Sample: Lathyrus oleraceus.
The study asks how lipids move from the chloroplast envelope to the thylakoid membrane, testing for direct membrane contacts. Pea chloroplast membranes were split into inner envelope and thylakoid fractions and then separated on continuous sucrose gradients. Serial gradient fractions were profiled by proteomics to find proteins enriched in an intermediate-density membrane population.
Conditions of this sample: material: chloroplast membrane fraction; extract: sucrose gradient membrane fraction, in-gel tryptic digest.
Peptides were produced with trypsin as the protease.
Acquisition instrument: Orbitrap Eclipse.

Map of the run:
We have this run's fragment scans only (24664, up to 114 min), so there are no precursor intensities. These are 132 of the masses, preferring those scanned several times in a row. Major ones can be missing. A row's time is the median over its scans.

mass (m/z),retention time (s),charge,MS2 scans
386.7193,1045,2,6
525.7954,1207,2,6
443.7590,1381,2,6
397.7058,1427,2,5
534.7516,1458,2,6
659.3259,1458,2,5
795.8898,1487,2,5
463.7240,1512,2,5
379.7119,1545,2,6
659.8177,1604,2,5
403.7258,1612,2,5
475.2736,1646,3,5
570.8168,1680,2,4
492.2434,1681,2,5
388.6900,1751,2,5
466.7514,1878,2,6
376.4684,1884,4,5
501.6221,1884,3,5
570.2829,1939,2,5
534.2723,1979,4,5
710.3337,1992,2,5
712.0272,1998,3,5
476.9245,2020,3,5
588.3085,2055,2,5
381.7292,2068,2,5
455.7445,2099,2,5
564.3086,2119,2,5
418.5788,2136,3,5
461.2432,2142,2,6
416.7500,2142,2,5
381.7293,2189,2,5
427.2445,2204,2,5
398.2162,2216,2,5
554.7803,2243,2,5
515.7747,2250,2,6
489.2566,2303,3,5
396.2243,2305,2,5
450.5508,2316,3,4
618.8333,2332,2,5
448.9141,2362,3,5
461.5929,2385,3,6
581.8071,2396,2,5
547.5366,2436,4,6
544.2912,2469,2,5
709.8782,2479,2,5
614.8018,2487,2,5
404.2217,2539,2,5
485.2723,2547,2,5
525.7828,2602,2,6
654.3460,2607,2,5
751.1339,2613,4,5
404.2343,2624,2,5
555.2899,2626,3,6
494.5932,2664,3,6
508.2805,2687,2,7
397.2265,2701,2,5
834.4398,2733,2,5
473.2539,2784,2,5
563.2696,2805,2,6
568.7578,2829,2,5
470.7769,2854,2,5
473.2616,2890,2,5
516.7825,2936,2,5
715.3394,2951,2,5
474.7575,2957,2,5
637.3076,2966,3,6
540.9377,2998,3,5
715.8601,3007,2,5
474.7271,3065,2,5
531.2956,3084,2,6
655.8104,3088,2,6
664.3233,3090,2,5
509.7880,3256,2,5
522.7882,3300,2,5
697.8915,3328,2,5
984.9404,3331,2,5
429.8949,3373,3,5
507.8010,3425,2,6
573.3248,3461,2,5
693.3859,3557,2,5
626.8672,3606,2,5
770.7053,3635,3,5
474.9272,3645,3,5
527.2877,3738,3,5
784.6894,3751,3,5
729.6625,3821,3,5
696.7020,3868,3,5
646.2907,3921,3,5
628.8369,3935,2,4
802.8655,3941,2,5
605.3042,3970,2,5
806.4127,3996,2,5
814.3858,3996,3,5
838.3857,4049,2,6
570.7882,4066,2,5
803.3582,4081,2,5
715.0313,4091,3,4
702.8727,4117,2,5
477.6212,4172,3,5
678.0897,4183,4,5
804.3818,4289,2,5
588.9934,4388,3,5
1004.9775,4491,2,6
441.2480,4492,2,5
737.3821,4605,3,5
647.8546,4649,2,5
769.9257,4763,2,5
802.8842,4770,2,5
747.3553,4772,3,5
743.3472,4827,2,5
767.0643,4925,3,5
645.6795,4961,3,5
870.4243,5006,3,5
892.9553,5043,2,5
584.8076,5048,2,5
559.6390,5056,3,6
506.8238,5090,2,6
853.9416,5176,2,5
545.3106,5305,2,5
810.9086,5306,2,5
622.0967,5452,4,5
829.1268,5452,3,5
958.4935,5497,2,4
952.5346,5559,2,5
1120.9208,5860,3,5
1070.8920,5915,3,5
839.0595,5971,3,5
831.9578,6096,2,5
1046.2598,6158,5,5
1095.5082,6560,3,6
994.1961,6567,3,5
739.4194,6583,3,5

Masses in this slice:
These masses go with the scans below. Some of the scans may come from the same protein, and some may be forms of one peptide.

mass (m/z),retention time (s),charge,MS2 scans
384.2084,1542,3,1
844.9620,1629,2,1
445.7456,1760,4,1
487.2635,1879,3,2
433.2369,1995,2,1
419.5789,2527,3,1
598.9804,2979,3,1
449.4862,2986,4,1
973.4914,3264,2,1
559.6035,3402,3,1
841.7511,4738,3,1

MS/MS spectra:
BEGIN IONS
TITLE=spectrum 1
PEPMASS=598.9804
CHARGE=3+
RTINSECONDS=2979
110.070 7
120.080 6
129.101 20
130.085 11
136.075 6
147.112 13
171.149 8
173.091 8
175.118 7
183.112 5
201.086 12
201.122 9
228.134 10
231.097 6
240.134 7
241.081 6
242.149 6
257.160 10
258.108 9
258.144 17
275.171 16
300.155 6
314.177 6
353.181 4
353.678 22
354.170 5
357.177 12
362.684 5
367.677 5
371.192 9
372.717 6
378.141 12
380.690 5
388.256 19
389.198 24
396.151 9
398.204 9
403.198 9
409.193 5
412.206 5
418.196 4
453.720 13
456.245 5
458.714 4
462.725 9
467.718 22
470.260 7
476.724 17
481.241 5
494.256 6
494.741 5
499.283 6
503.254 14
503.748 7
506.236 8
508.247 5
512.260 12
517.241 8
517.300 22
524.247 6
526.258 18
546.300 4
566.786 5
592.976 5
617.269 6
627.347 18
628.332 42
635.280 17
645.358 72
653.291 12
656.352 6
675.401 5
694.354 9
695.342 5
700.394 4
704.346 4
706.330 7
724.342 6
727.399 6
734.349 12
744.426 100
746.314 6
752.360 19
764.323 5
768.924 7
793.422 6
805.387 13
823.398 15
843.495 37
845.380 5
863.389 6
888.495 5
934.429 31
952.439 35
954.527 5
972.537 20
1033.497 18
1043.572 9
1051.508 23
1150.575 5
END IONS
Peptide call: EEHKEVAEVVQELQK, almost certain
Ion assignments: 744.426 is y6 | 645.358 is y5 | 628.332 is y5-NH3 | 843.495 is y7 | 952.439 is b8 | 934.429 is b8-H2O | 1051.508 is b9 | 517.300 is y4 | 467.718 is b8-H2O^2 | 972.537 is y8 | 129.101 is y1-H2O | 752.360 is b6 | 388.256 is y3 | 1033.497 is b9-H2O | 526.258 is b9^2 | 627.347 is y5-H2O | 258.144 is y2-NH3 | 635.280 is b5-H2O | 476.724 is b8^2 | 275.171 is y2 | 823.398 is b7 | 147.112 is y1 | 805.387 is b7-H2O | 653.291 is b5 | 357.177 is internal-VQE | 734.349 is b6-H2O | 378.141 is b3-H2O | 201.086 is internal-AE | 130.085 is y1-NH3 | 228.134 is internal-VQ | 257.160 is y2-H2O | 396.151 is b3 | 371.192 is internal-QEL | 403.198 is b7-H2O^2 | 258.108 is internal-QE | 1043.572 is y9 | 506.236 is b4-H2O | 173.091 is internal-AE-CO | 768.924 is y13^2 | 110.070 is Imm-H | 470.260 is internal-VQEL | 231.097 is a2 | 372.717 is y6^2 | 727.399 is y6-NH3 | 499.283 is y4-H2O | 242.149 is internal-LQ | 300.155 is internal-EVA | 524.247 is b4 | 241.081 is b2-H2O | 314.177 is y5-H2O^2 | 367.677 is b6-H2O^2 | 412.206 is b7^2 | 954.527 is y8-H2O | 456.245 is internal-EVVQ | 1150.575 is b10 | 592.976 is prec-H2O^3 | 566.786 is b10-H2O^2 | 695.342 is b12-H2O^2 | 704.346 is b12^2 | 353.181 is internal-QEL-H2O | 700.394 is y12^2

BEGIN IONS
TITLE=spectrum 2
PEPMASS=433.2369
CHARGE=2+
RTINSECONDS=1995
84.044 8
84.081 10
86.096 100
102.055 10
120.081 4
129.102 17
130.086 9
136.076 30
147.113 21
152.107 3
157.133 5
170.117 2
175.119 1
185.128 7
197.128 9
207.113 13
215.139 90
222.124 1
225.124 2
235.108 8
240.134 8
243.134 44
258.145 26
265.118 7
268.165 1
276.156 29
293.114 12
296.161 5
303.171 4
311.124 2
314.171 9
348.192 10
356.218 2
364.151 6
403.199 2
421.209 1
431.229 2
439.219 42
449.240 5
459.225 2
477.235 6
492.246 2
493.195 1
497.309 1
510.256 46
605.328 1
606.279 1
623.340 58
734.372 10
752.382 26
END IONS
Peptide call: LEIAYEK, almost certain
Ion assignments: 86.096 is Imm-L/I | 215.139 is a2 | 623.340 is y5 | 510.256 is y4 | 243.134 is b2 | 439.219 is y3 | 136.076 is Imm-Y | 276.156 is y2 | 258.145 is y2-H2O | 752.382 is y6 | 147.113 is y1 | 129.102 is y1-H2O | 207.113 is internal-AY-CO | 293.114 is internal-YE | 102.055 is Imm-E | 348.192 is internal-IAY | 84.081 is Imm-K-NH3 | 734.372 is y6-H2O | 130.086 is y1-NH3 | 314.171 is internal-EIA | 84.044 is Imm-E-H2O | 235.108 is internal-AY | 185.128 is internal-IA | 265.118 is internal-YE-CO | 477.235 is internal-EIAY | 364.151 is internal-AYE | 296.161 is internal-EIA-H2O | 157.133 is internal-IA-CO | 303.171 is y5-H2O^2 | 225.124 is b2-H2O | 356.218 is b3 | 492.246 is y4-H2O | 605.328 is y5-H2O | 421.209 is y3-H2O

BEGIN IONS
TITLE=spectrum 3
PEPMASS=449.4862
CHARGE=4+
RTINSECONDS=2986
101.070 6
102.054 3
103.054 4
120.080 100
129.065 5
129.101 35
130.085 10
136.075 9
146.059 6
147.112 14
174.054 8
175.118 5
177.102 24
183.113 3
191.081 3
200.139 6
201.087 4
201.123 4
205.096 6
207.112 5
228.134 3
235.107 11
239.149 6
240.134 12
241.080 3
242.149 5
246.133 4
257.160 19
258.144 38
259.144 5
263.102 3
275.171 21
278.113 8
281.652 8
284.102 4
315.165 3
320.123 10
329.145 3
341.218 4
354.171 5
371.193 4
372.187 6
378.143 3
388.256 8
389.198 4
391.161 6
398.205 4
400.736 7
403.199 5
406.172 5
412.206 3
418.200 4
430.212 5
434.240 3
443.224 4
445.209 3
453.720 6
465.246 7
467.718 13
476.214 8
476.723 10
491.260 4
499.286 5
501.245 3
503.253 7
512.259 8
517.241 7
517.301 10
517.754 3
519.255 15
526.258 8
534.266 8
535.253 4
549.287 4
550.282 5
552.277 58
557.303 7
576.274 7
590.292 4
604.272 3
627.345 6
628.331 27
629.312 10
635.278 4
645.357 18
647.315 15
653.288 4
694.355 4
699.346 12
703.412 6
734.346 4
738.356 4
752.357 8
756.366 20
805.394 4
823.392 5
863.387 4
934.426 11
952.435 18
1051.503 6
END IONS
Same neutral mass as scan 1, in a different charge state and at about the same time. Recurring here: that scan's b8^2, b9, b9^2, y1, y2, y3, y4 and y5.
Peptide call: EEHKEVAEVVQELQK, almost certain
Ion assignments: 258.144 is y2-NH3 | 129.101 is y1-H2O | 628.331 is y5-NH3 | 275.171 is y2 | 257.160 is y2-H2O | 952.435 is b8 | 645.357 is y5 | 147.112 is y1 | 467.718 is b8-H2O^2 | 934.426 is b8-H2O | 517.301 is y4 | 476.723 is b8^2 | 130.085 is y1-NH3 | 388.256 is y3 | 526.258 is b9^2 | 752.357 is b6 | 1051.503 is b9 | 101.070 is Imm-Q | 627.345 is y5-H2O | 403.199 is b7-H2O^2 | 823.392 is b7 | 499.286 is y4-H2O | 550.282 is b14^3 | 653.288 is b5 | 635.278 is b5-H2O | 805.394 is b7-H2O | 734.346 is b6-H2O | 371.193 is internal-QEL | 412.206 is b7^2 | 241.080 is b2-H2O | 102.054 is a1 | 378.143 is b3-H2O
Probable co-eluting peptide: AKDFGAGFSWQK [z=3] - 200.139 is b2 | 315.165 is b3 | 519.255 is b5 | 590.292 is b6 | 647.315 is b7

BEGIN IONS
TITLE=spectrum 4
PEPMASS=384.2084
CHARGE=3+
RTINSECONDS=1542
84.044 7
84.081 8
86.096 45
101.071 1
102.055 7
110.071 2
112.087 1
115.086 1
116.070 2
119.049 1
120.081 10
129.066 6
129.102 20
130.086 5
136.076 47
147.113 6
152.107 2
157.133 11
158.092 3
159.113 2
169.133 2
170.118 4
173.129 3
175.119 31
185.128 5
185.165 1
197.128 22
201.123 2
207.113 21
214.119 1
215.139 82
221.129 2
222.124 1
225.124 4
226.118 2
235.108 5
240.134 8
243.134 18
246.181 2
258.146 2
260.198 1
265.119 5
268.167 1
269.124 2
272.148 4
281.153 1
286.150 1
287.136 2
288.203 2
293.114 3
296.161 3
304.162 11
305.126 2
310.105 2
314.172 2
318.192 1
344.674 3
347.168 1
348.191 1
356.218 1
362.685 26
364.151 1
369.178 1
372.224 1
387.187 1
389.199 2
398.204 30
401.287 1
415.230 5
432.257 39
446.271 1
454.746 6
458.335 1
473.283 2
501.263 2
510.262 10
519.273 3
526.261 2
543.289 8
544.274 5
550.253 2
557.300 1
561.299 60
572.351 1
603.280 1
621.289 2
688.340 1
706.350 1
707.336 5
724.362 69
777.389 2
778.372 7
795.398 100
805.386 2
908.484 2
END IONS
Relative to scan 2, this peptide measures about 285.14 Da heavier. The peaks in common include scan 2's b2 and b3. Moved by the same mass: scan 2's y1 to 432.257 (y3 here), y2 to 561.299 (y4 here), y3 to 724.362 (y5 here), y4 to 795.398 (y6 here), y5 to 908.484 (y7 here).
Peptide call: LEIAYEKER, almost certain
Ion assignments: 795.398 is y6 | 215.139 is a2 | 724.362 is y5 | 561.299 is y4 | 136.076 is Imm-Y | 86.096 is Imm-L/I | 432.257 is y3 | 175.119 is y1 | 398.204 is y6^2 | 362.685 is y5^2 | 207.113 is internal-AY-CO | 243.134 is b2 | 157.133 is internal-IA-CO | 304.162 is y2 | 510.262 is y8-H2O^2 | 240.134 is internal-EK-H2O | 543.289 is y4-H2O | 84.081 is Imm-K-NH3 | 102.055 is Imm-E | 84.044 is Imm-E-H2O | 778.372 is y6-NH3 | 454.746 is y7^2 | 415.230 is y3-NH3 | 707.336 is y5-NH3 | 265.119 is internal-YE-CO | 185.128 is internal-IA | 544.274 is y4-NH3 | 235.108 is internal-AY | 225.124 is b2-H2O | 272.148 is y4-H2O^2 | 293.114 is internal-YE | 296.161 is internal-EIA-H2O | 158.092 is y1-NH3 | 777.389 is y6-H2O | 908.484 is y7 | 550.253 is internal-YEKE | 258.146 is internal-EK | 287.136 is y2-NH3 | 314.172 is internal-EIA | 389.199 is y6-H2O^2 | 281.153 is y4^2 | 364.151 is internal-AYE | 369.178 is internal-EKE-H2O | 112.087 is Imm-R-NH3 | 387.187 is internal-EKE | 286.150 is y2-H2O | 348.191 is internal-IAY | 356.218 is b3 | 706.350 is y5-H2O

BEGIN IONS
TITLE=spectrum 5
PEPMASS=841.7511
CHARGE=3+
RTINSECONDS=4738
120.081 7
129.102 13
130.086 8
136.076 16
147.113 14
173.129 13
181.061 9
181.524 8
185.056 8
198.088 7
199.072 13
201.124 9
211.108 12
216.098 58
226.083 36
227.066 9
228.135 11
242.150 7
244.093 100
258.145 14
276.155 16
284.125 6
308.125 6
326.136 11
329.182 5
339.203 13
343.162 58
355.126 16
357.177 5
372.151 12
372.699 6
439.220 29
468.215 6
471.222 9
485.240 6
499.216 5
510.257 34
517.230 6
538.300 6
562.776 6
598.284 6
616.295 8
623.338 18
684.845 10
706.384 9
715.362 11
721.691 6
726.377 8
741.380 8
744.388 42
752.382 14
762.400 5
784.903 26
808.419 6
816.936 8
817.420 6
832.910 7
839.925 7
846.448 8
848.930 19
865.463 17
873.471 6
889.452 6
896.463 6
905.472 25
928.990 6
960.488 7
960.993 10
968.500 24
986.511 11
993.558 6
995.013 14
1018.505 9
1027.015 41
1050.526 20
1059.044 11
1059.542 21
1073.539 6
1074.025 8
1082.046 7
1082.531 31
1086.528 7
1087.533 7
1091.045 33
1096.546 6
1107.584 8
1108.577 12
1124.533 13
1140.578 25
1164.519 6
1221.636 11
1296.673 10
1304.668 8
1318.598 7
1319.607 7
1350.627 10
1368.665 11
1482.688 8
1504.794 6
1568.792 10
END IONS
Relative to scan 2, this peptide measures about 1657.77 Da heavier. The peaks in common include scan 2's y1, y2, y3, y4, y5 and y6.
Peptide call: NEVQDQLQSLM[Oxidation]NNKLEIAYEK, almost certain
Ion assignments: 244.093 is b2 | 216.098 is a2 | 343.162 is b3 | 1027.015 is y17^2 | 226.083 is b2-H2O | 510.257 is y4 | 1091.045 is y18^2 | 1082.531 is y18-NH3^2 | 439.220 is y3 | 784.903 is y13^2 | 1140.578 is y19^2 | 905.472 is y15^2 | 1059.542 is y18-CH4SO^2 M+1 | 848.930 is y14^2 | 623.338 is y5 | 865.463 is y7 | 276.155 is y2 | 136.076 is Imm-Y | 995.013 is y17-CH4SO^2 | 258.145 is y2-H2O | 147.113 is y1 | 752.382 is y6 | 173.129 is internal-SL-CO | 1124.533 is b19^2 | 129.102 is y1-H2O | 211.108 is y3-H2O^2 | 372.151 is internal-QDQ | 1108.577 is y19-CH4SO^2 | 1221.636 is y10 | 228.135 is internal-VQ | 1059.044 is y18-CH4SO^2 | 326.136 is b3-NH3 | 1368.665 is y11 | 1568.792 is y13 | 684.845 is y11^2 | 960.993 is y16-NH3^2 | 1018.505 is y17-NH3^2 | 227.066 is b2-NH3 | 471.222 is b4 | 201.124 is internal-SL | 130.086 is y1-NH3 | 816.936 is y14-CH4SO^2 | 741.380 is y12^2 | 960.488 is y16-H2O^2 | 1082.046 is y18-H2O^2 | 242.150 is internal-QL | 839.925 is y14-H2O^2 | 873.471 is y15-CH4SO^2 | 896.463 is y15-H2O^2 | 1504.794 is y13-CH4SO | 993.558 is y8 | 329.182 is internal-LQS | 357.177 is internal-EVQ

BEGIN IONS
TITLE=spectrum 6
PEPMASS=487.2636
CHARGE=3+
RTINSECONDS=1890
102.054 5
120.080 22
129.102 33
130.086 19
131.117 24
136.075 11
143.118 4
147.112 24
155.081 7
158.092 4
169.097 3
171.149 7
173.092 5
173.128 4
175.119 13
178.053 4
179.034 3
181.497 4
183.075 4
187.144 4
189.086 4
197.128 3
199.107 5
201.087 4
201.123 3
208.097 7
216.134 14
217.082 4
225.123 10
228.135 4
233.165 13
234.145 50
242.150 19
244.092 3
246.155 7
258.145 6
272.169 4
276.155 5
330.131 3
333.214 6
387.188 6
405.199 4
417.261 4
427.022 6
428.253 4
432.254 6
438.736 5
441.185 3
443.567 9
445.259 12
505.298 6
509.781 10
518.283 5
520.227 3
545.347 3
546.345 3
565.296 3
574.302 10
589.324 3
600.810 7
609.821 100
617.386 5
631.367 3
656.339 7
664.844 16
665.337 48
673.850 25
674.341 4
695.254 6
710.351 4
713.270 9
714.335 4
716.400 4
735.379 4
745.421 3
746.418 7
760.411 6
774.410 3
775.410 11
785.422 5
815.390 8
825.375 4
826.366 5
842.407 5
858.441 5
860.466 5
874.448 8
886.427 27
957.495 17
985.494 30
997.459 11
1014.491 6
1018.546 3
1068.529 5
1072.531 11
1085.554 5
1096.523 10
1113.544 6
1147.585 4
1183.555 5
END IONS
Peptide call: LQAEELRDTAVSK, almost certain
Ion assignments: 609.821 is y11^2 | 234.145 is y2 | 665.337 is y12-NH3^2 | 129.102 is y1-H2O | 673.850 is y12^2 | 147.112 is y1 | 242.150 is b2 | 130.086 is y1-NH3 | 664.844 is y12-H2O^2 | 216.134 is y2-H2O | 445.259 is y8^2 | 509.781 is y9^2 | 574.302 is y10^2 | 225.123 is b2-NH3 | 155.081 is internal-TA-H2O | 600.810 is y11-H2O^2 | 505.298 is y5 | 333.214 is y3 | 258.145 is internal-AVS | 387.188 is internal-DTAV | 102.054 is Imm-E | 173.092 is internal-TA | 201.087 is internal-AE | 217.082 is internal-DT | 183.075 is internal-AE-H2O | 189.086 is internal-DT-CO | 1147.585 is y10 | 330.131 is internal-AEE | 565.296 is y10-H2O^2 | 1018.546 is y9

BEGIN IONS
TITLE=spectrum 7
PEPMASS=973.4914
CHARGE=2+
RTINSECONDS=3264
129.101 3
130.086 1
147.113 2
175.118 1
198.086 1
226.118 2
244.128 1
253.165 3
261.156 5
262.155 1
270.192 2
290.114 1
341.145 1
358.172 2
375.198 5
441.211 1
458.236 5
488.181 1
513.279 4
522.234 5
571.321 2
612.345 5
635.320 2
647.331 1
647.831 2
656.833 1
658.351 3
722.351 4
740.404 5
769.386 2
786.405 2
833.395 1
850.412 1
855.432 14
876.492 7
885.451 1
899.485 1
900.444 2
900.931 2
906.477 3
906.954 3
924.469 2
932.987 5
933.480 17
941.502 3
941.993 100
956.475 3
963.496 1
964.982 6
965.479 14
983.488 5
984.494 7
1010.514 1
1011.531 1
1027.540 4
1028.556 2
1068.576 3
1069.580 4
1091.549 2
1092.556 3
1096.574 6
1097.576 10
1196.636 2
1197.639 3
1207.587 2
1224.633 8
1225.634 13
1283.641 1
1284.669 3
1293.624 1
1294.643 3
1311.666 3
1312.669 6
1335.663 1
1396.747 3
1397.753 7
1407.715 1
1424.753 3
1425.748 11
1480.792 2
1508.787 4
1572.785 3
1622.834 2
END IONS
Peptide call: LRNEVQDQLQSLM[Oxidation]NNK, almost certain
Ion assignments: 855.432 is b7 | 965.479 is b8-H2O | 1224.633 is b10 | 964.982 is prec-NH3^2 | 1096.574 is b9 | 375.198 is y3 | 261.156 is y2 | 458.236 is y4-CH4SO | 983.488 is b8 | 740.404 is b6 | 522.234 is y4 | 612.345 is b5 | 1069.580 is a9 M+1 | 513.279 is b4 | 722.351 is y6 | 129.101 is y1-H2O | 1068.576 is a9 | 1424.753 is b12 | 658.351 is y6-CH4SO | 1396.747 is a12 | 253.165 is b2-NH3 | 1092.556 is y9 M+1 | 1311.666 is b11 | 1294.643 is b11-NH3 | 358.172 is y3-NH3 | 1091.549 is y9 | 635.320 is y5 | 900.444 is b15^2 | 647.831 is b11-NH3^2 | 1196.636 is a10 | 786.405 is b13^2 | 571.321 is y5-CH4SO | 270.192 is b2 | 147.113 is y1 | 850.412 is y7 | 244.128 is y2-NH3 | 1407.715 is b12-NH3 | 963.496 is y8 | 130.086 is y1-NH3 | 647.331 is b11-H2O^2

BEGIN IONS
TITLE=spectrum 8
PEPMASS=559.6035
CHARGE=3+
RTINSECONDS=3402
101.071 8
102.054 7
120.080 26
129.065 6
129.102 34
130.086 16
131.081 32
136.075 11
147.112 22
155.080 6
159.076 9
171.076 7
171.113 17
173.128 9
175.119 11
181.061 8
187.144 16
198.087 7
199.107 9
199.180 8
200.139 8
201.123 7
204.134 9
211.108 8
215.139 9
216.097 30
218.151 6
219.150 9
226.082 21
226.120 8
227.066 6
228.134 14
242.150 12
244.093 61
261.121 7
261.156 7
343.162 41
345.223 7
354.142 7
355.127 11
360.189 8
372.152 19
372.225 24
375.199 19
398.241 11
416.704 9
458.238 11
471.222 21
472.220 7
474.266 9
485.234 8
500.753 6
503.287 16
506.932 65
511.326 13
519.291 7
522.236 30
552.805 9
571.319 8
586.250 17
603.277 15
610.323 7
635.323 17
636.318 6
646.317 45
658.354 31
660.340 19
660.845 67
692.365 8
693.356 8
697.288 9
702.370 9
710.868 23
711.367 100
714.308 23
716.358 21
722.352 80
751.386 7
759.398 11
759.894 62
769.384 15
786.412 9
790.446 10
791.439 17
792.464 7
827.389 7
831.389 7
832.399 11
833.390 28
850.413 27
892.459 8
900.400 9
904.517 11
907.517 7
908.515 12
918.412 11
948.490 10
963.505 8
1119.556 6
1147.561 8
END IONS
Compared with scan 7, this peptide measures about 269.18 Da lighter. Shared peaks include scan 7's y1, y2, y3, y4, y5, y6, y7 and y8. Moved by the same mass: that scan's b4 to 244.093 (b2 here), b5 to 343.162 (b3 here), b6 to 471.222 (b4 here), b7 to 586.250 (b5 here), b8 to 714.308 (b6 here).
Peptide call: NEVQDQLQSLM[Oxidation]NNK, almost certain
Ion assignments: 722.352 is y6 | 244.093 is b2 | 343.162 is b3 | 129.102 is y1-H2O | 131.081 is y2^2 | 658.354 is y6-CH4SO | 216.097 is a2 | 522.236 is y4 | 833.390 is y7-NH3 | 850.413 is y7 | 714.308 is b6 | 147.112 is y1 | 471.222 is b4 | 226.082 is b2-H2O | 375.199 is y3 | 372.152 is internal-QDQ | 586.250 is b5 | 635.323 is y5 | 130.086 is y1-NH3 | 832.399 is y7-H2O | 458.238 is y4-CH4SO | 416.704 is y7-H2O^2 | 697.288 is b6-NH3 | 786.412 is y7-CH4SO | 963.505 is y8 | 485.234 is internal-QDQL | 101.071 is Imm-Q | 571.319 is y5-CH4SO | 827.389 is b7 | 261.156 is y2 | 102.054 is Imm-E | 227.066 is b2-NH3

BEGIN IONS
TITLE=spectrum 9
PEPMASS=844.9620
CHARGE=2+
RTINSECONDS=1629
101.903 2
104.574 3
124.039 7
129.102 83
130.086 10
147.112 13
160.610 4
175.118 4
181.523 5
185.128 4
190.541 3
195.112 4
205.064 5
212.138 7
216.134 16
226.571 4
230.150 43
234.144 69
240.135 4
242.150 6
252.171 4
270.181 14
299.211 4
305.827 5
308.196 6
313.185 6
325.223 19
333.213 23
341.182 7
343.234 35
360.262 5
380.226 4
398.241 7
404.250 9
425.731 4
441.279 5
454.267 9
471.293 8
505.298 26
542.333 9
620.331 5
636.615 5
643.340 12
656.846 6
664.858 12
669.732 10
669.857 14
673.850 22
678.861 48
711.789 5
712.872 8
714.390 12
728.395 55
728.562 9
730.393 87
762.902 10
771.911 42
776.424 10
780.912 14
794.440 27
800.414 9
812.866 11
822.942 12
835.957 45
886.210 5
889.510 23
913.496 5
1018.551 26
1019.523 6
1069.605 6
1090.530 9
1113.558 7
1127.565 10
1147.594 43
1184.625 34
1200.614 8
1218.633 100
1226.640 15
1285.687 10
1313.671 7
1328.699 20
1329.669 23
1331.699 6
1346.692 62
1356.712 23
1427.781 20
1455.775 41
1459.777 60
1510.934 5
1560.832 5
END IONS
Against scan 6, this peptide measures about 229.14 Da heavier. Shared peaks include scan 6's y1, y2, y3, y5, y9, y10 and y12^2. Shifted by that mass: scan 6's b2 to 471.293 (b4 here).
Peptide call: TKLQAEELRDTAVSK, almost certain
Ion assignments: 1218.633 is y11 | 730.393 is y13^2 | 129.102 is y1-H2O | 234.144 is y2 | 1346.692 is y12 | 1459.777 is y13 | 728.395 is b13^2 | 678.861 is b12^2 | 835.957 is prec-H2O^2 | 230.150 is b2 | 1147.594 is y10 | 771.911 is b14^2 | 1455.775 is b13 | 343.234 is b3 | 1184.625 is b10 | 794.440 is y14^2 | 505.298 is y5 | 1018.551 is y9 | 1329.669 is y12-NH3 | 1356.712 is b12 | 333.213 is y3 | 889.510 is y8 | 673.850 is y12^2 | 1427.781 is a13 | 325.223 is b3-H2O | 216.134 is y2-H2O | 669.857 is b12-H2O^2 | 147.112 is y1 | 643.340 is b11^2 | 130.086 is y1-NH3 | 776.424 is y7 | 762.902 is b14-H2O^2 | 1285.687 is b11 | 800.414 is b7 | 542.333 is b5 | 404.250 is y4 | 454.267 is b4-NH3 | 471.293 is b4 | 1200.614 is y11-H2O | 212.138 is b2-H2O | 242.150 is internal-LQ | 313.185 is internal-LQA | 1069.605 is b9 | 620.331 is y6 | 913.496 is b8 | 441.279 is internal-KLQA

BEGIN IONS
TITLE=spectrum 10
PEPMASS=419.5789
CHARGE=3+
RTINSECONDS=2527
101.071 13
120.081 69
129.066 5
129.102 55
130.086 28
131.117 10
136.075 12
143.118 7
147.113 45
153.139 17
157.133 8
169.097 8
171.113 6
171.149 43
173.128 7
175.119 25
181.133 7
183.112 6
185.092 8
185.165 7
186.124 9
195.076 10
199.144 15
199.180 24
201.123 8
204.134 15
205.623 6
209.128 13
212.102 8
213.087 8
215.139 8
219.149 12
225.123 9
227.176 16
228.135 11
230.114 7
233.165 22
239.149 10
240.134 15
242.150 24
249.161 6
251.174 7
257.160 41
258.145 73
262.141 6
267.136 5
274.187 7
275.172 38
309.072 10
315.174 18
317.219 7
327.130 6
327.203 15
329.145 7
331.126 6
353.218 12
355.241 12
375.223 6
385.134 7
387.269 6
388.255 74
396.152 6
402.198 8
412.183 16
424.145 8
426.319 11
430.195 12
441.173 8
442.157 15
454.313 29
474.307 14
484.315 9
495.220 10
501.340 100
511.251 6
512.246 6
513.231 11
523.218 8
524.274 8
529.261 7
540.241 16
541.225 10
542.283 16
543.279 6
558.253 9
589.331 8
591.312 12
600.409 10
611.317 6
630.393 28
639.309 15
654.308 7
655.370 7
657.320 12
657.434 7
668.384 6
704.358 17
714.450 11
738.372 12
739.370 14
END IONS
Peptide call: VVQTDGGVLLQK, almost certain
Ion assignments: 501.340 is y4 | 388.255 is y3 | 258.145 is y2-NH3 | 129.102 is y1-H2O | 147.113 is y1 | 171.149 is a2 | 257.160 is y2-H2O | 275.172 is y2 | 130.086 is y1-NH3 | 639.309 is b7-H2O | 327.203 is b3 | 199.144 is b2 | 739.370 is b8-NH3 | 101.071 is Imm-Q | 738.372 is b8-H2O | 657.320 is b7 | 714.450 is y7 | 600.409 is y5 | 484.315 is y4-NH3 | 181.133 is b2-H2O | 251.174 is y4^2 | 329.145 is internal-DGGV | 657.434 is y6 | 331.126 is internal-TDGG | 543.279 is b5

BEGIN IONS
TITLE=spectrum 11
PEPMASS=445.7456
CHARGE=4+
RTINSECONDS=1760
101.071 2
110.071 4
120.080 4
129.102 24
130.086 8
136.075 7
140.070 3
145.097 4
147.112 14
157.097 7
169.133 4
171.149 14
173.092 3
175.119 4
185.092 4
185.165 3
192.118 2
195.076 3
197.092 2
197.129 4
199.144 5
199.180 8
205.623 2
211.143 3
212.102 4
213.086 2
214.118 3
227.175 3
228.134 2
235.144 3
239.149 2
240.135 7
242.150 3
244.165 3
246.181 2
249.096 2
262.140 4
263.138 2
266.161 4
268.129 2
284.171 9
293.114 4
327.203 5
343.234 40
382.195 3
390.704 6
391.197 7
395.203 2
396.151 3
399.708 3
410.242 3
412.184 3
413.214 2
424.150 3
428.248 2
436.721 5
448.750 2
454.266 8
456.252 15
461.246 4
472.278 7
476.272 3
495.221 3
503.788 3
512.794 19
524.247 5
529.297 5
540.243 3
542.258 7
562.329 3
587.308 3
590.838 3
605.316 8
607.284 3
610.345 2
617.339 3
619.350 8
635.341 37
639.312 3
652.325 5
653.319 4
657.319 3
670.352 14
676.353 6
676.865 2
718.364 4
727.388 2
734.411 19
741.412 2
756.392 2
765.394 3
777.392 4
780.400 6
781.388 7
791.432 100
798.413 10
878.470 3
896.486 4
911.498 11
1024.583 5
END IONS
Against scan 10, the neutral mass is about 523.24 Da heavier. Recurring here: that scan's b2, b3, b7 and y1. Moved by the same mass, divided by the ion's charge: scan 10's y2 to 798.413 (y6 here), y3 to 911.498 (y7 here), y4 to 1024.583 (y8 here), y4^2 to 512.794 (y8^2 here).
Peptide call: VVQTDGGVLLQKEEHK, almost certain
Ion assignments: 129.102 is y1-H2O | 512.794 is y8^2 | 456.252 is y7^2 | 171.149 is a2 | 670.352 is y5 | 147.112 is y1 | 911.498 is y7 | 798.413 is y6 | 284.171 is y2 | 130.086 is y1-NH3 | 619.350 is y11^2 | 781.388 is y6-NH3 | 391.197 is y6-NH3^2 | 542.258 is y4 | 390.704 is y6-H2O^2 | 780.400 is y6-H2O | 524.247 is y4-H2O | 327.203 is b3 | 199.144 is b2 | 1024.583 is y8 | 110.071 is Imm-H | 266.161 is y2-H2O | 653.319 is y5-NH3 | 396.151 is internal-EEH | 503.788 is y8-H2O^2 | 590.838 is y10^2 | 214.118 is internal-GGV | 399.708 is y6^2 | 562.329 is y9^2 | 410.242 is b4-H2O | 639.312 is b7-H2O | 657.319 is b7 | 413.214 is y3 | 610.345 is y11-H2O^2 | 395.203 is y3-H2O | 676.865 is y12^2 | 727.388 is y13^2 | 756.392 is b8 | 428.248 is b4 | 101.071 is Imm-Q

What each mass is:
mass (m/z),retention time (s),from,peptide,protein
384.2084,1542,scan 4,LEIAYEKER,SLH domain-containing protein (A0A9D5BIE7)
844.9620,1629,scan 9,TKLQAEELRDTAVSK,SLH domain-containing protein (A0A9D5BIE7)
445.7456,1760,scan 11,VVQTDGGVLLQKEEHK,Plastid-lipid-associated protein 8 (A0A9D4W436)
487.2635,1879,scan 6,LQAEELRDTAVSK,SLH domain-containing protein (A0A9D5BIE7)
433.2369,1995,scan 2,LEIAYEK,SLH domain-containing protein (A0A9D5BIE7)
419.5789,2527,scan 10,VVQTDGGVLLQK,Plastid-lipid-associated protein 8 (A0A9D4W436)
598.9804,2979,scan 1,EEHKEVAEVVQELQK,Plastid-lipid-associated protein 8 (A0A9D4W436)
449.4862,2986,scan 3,EEHKEVAEVVQELQK,Plastid-lipid-associated protein 8 (A0A9D4W436)
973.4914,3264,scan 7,LRNEVQDQLQSLM[Oxidation]NNK,SLH domain-containing protein (A0A9D5BIE7)
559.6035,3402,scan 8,NEVQDQLQSLM[Oxidation]NNK,SLH domain-containing protein (A0A9D5BIE7)
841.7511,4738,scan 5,NEVQDQLQSLM[Oxidation]NNKLEIAYEK,SLH domain-containing protein (A0A9D5BIE7)

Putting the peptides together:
- Scans 1, 3, 10 and 11: 3 peptides of Plastid-lipid-associated protein 8 (KIW84_060874, A0A9D4W436). These scans cover residues 67-93 of its 229 residues.
- Scans 2, 4, 5, 6, 7, 8 and 9: 7 peptides of SLH domain-containing protein (KIW84_012805, A0A9D5BIE7). These scans cover residues 757-781 and 922-936 of its 983 residues.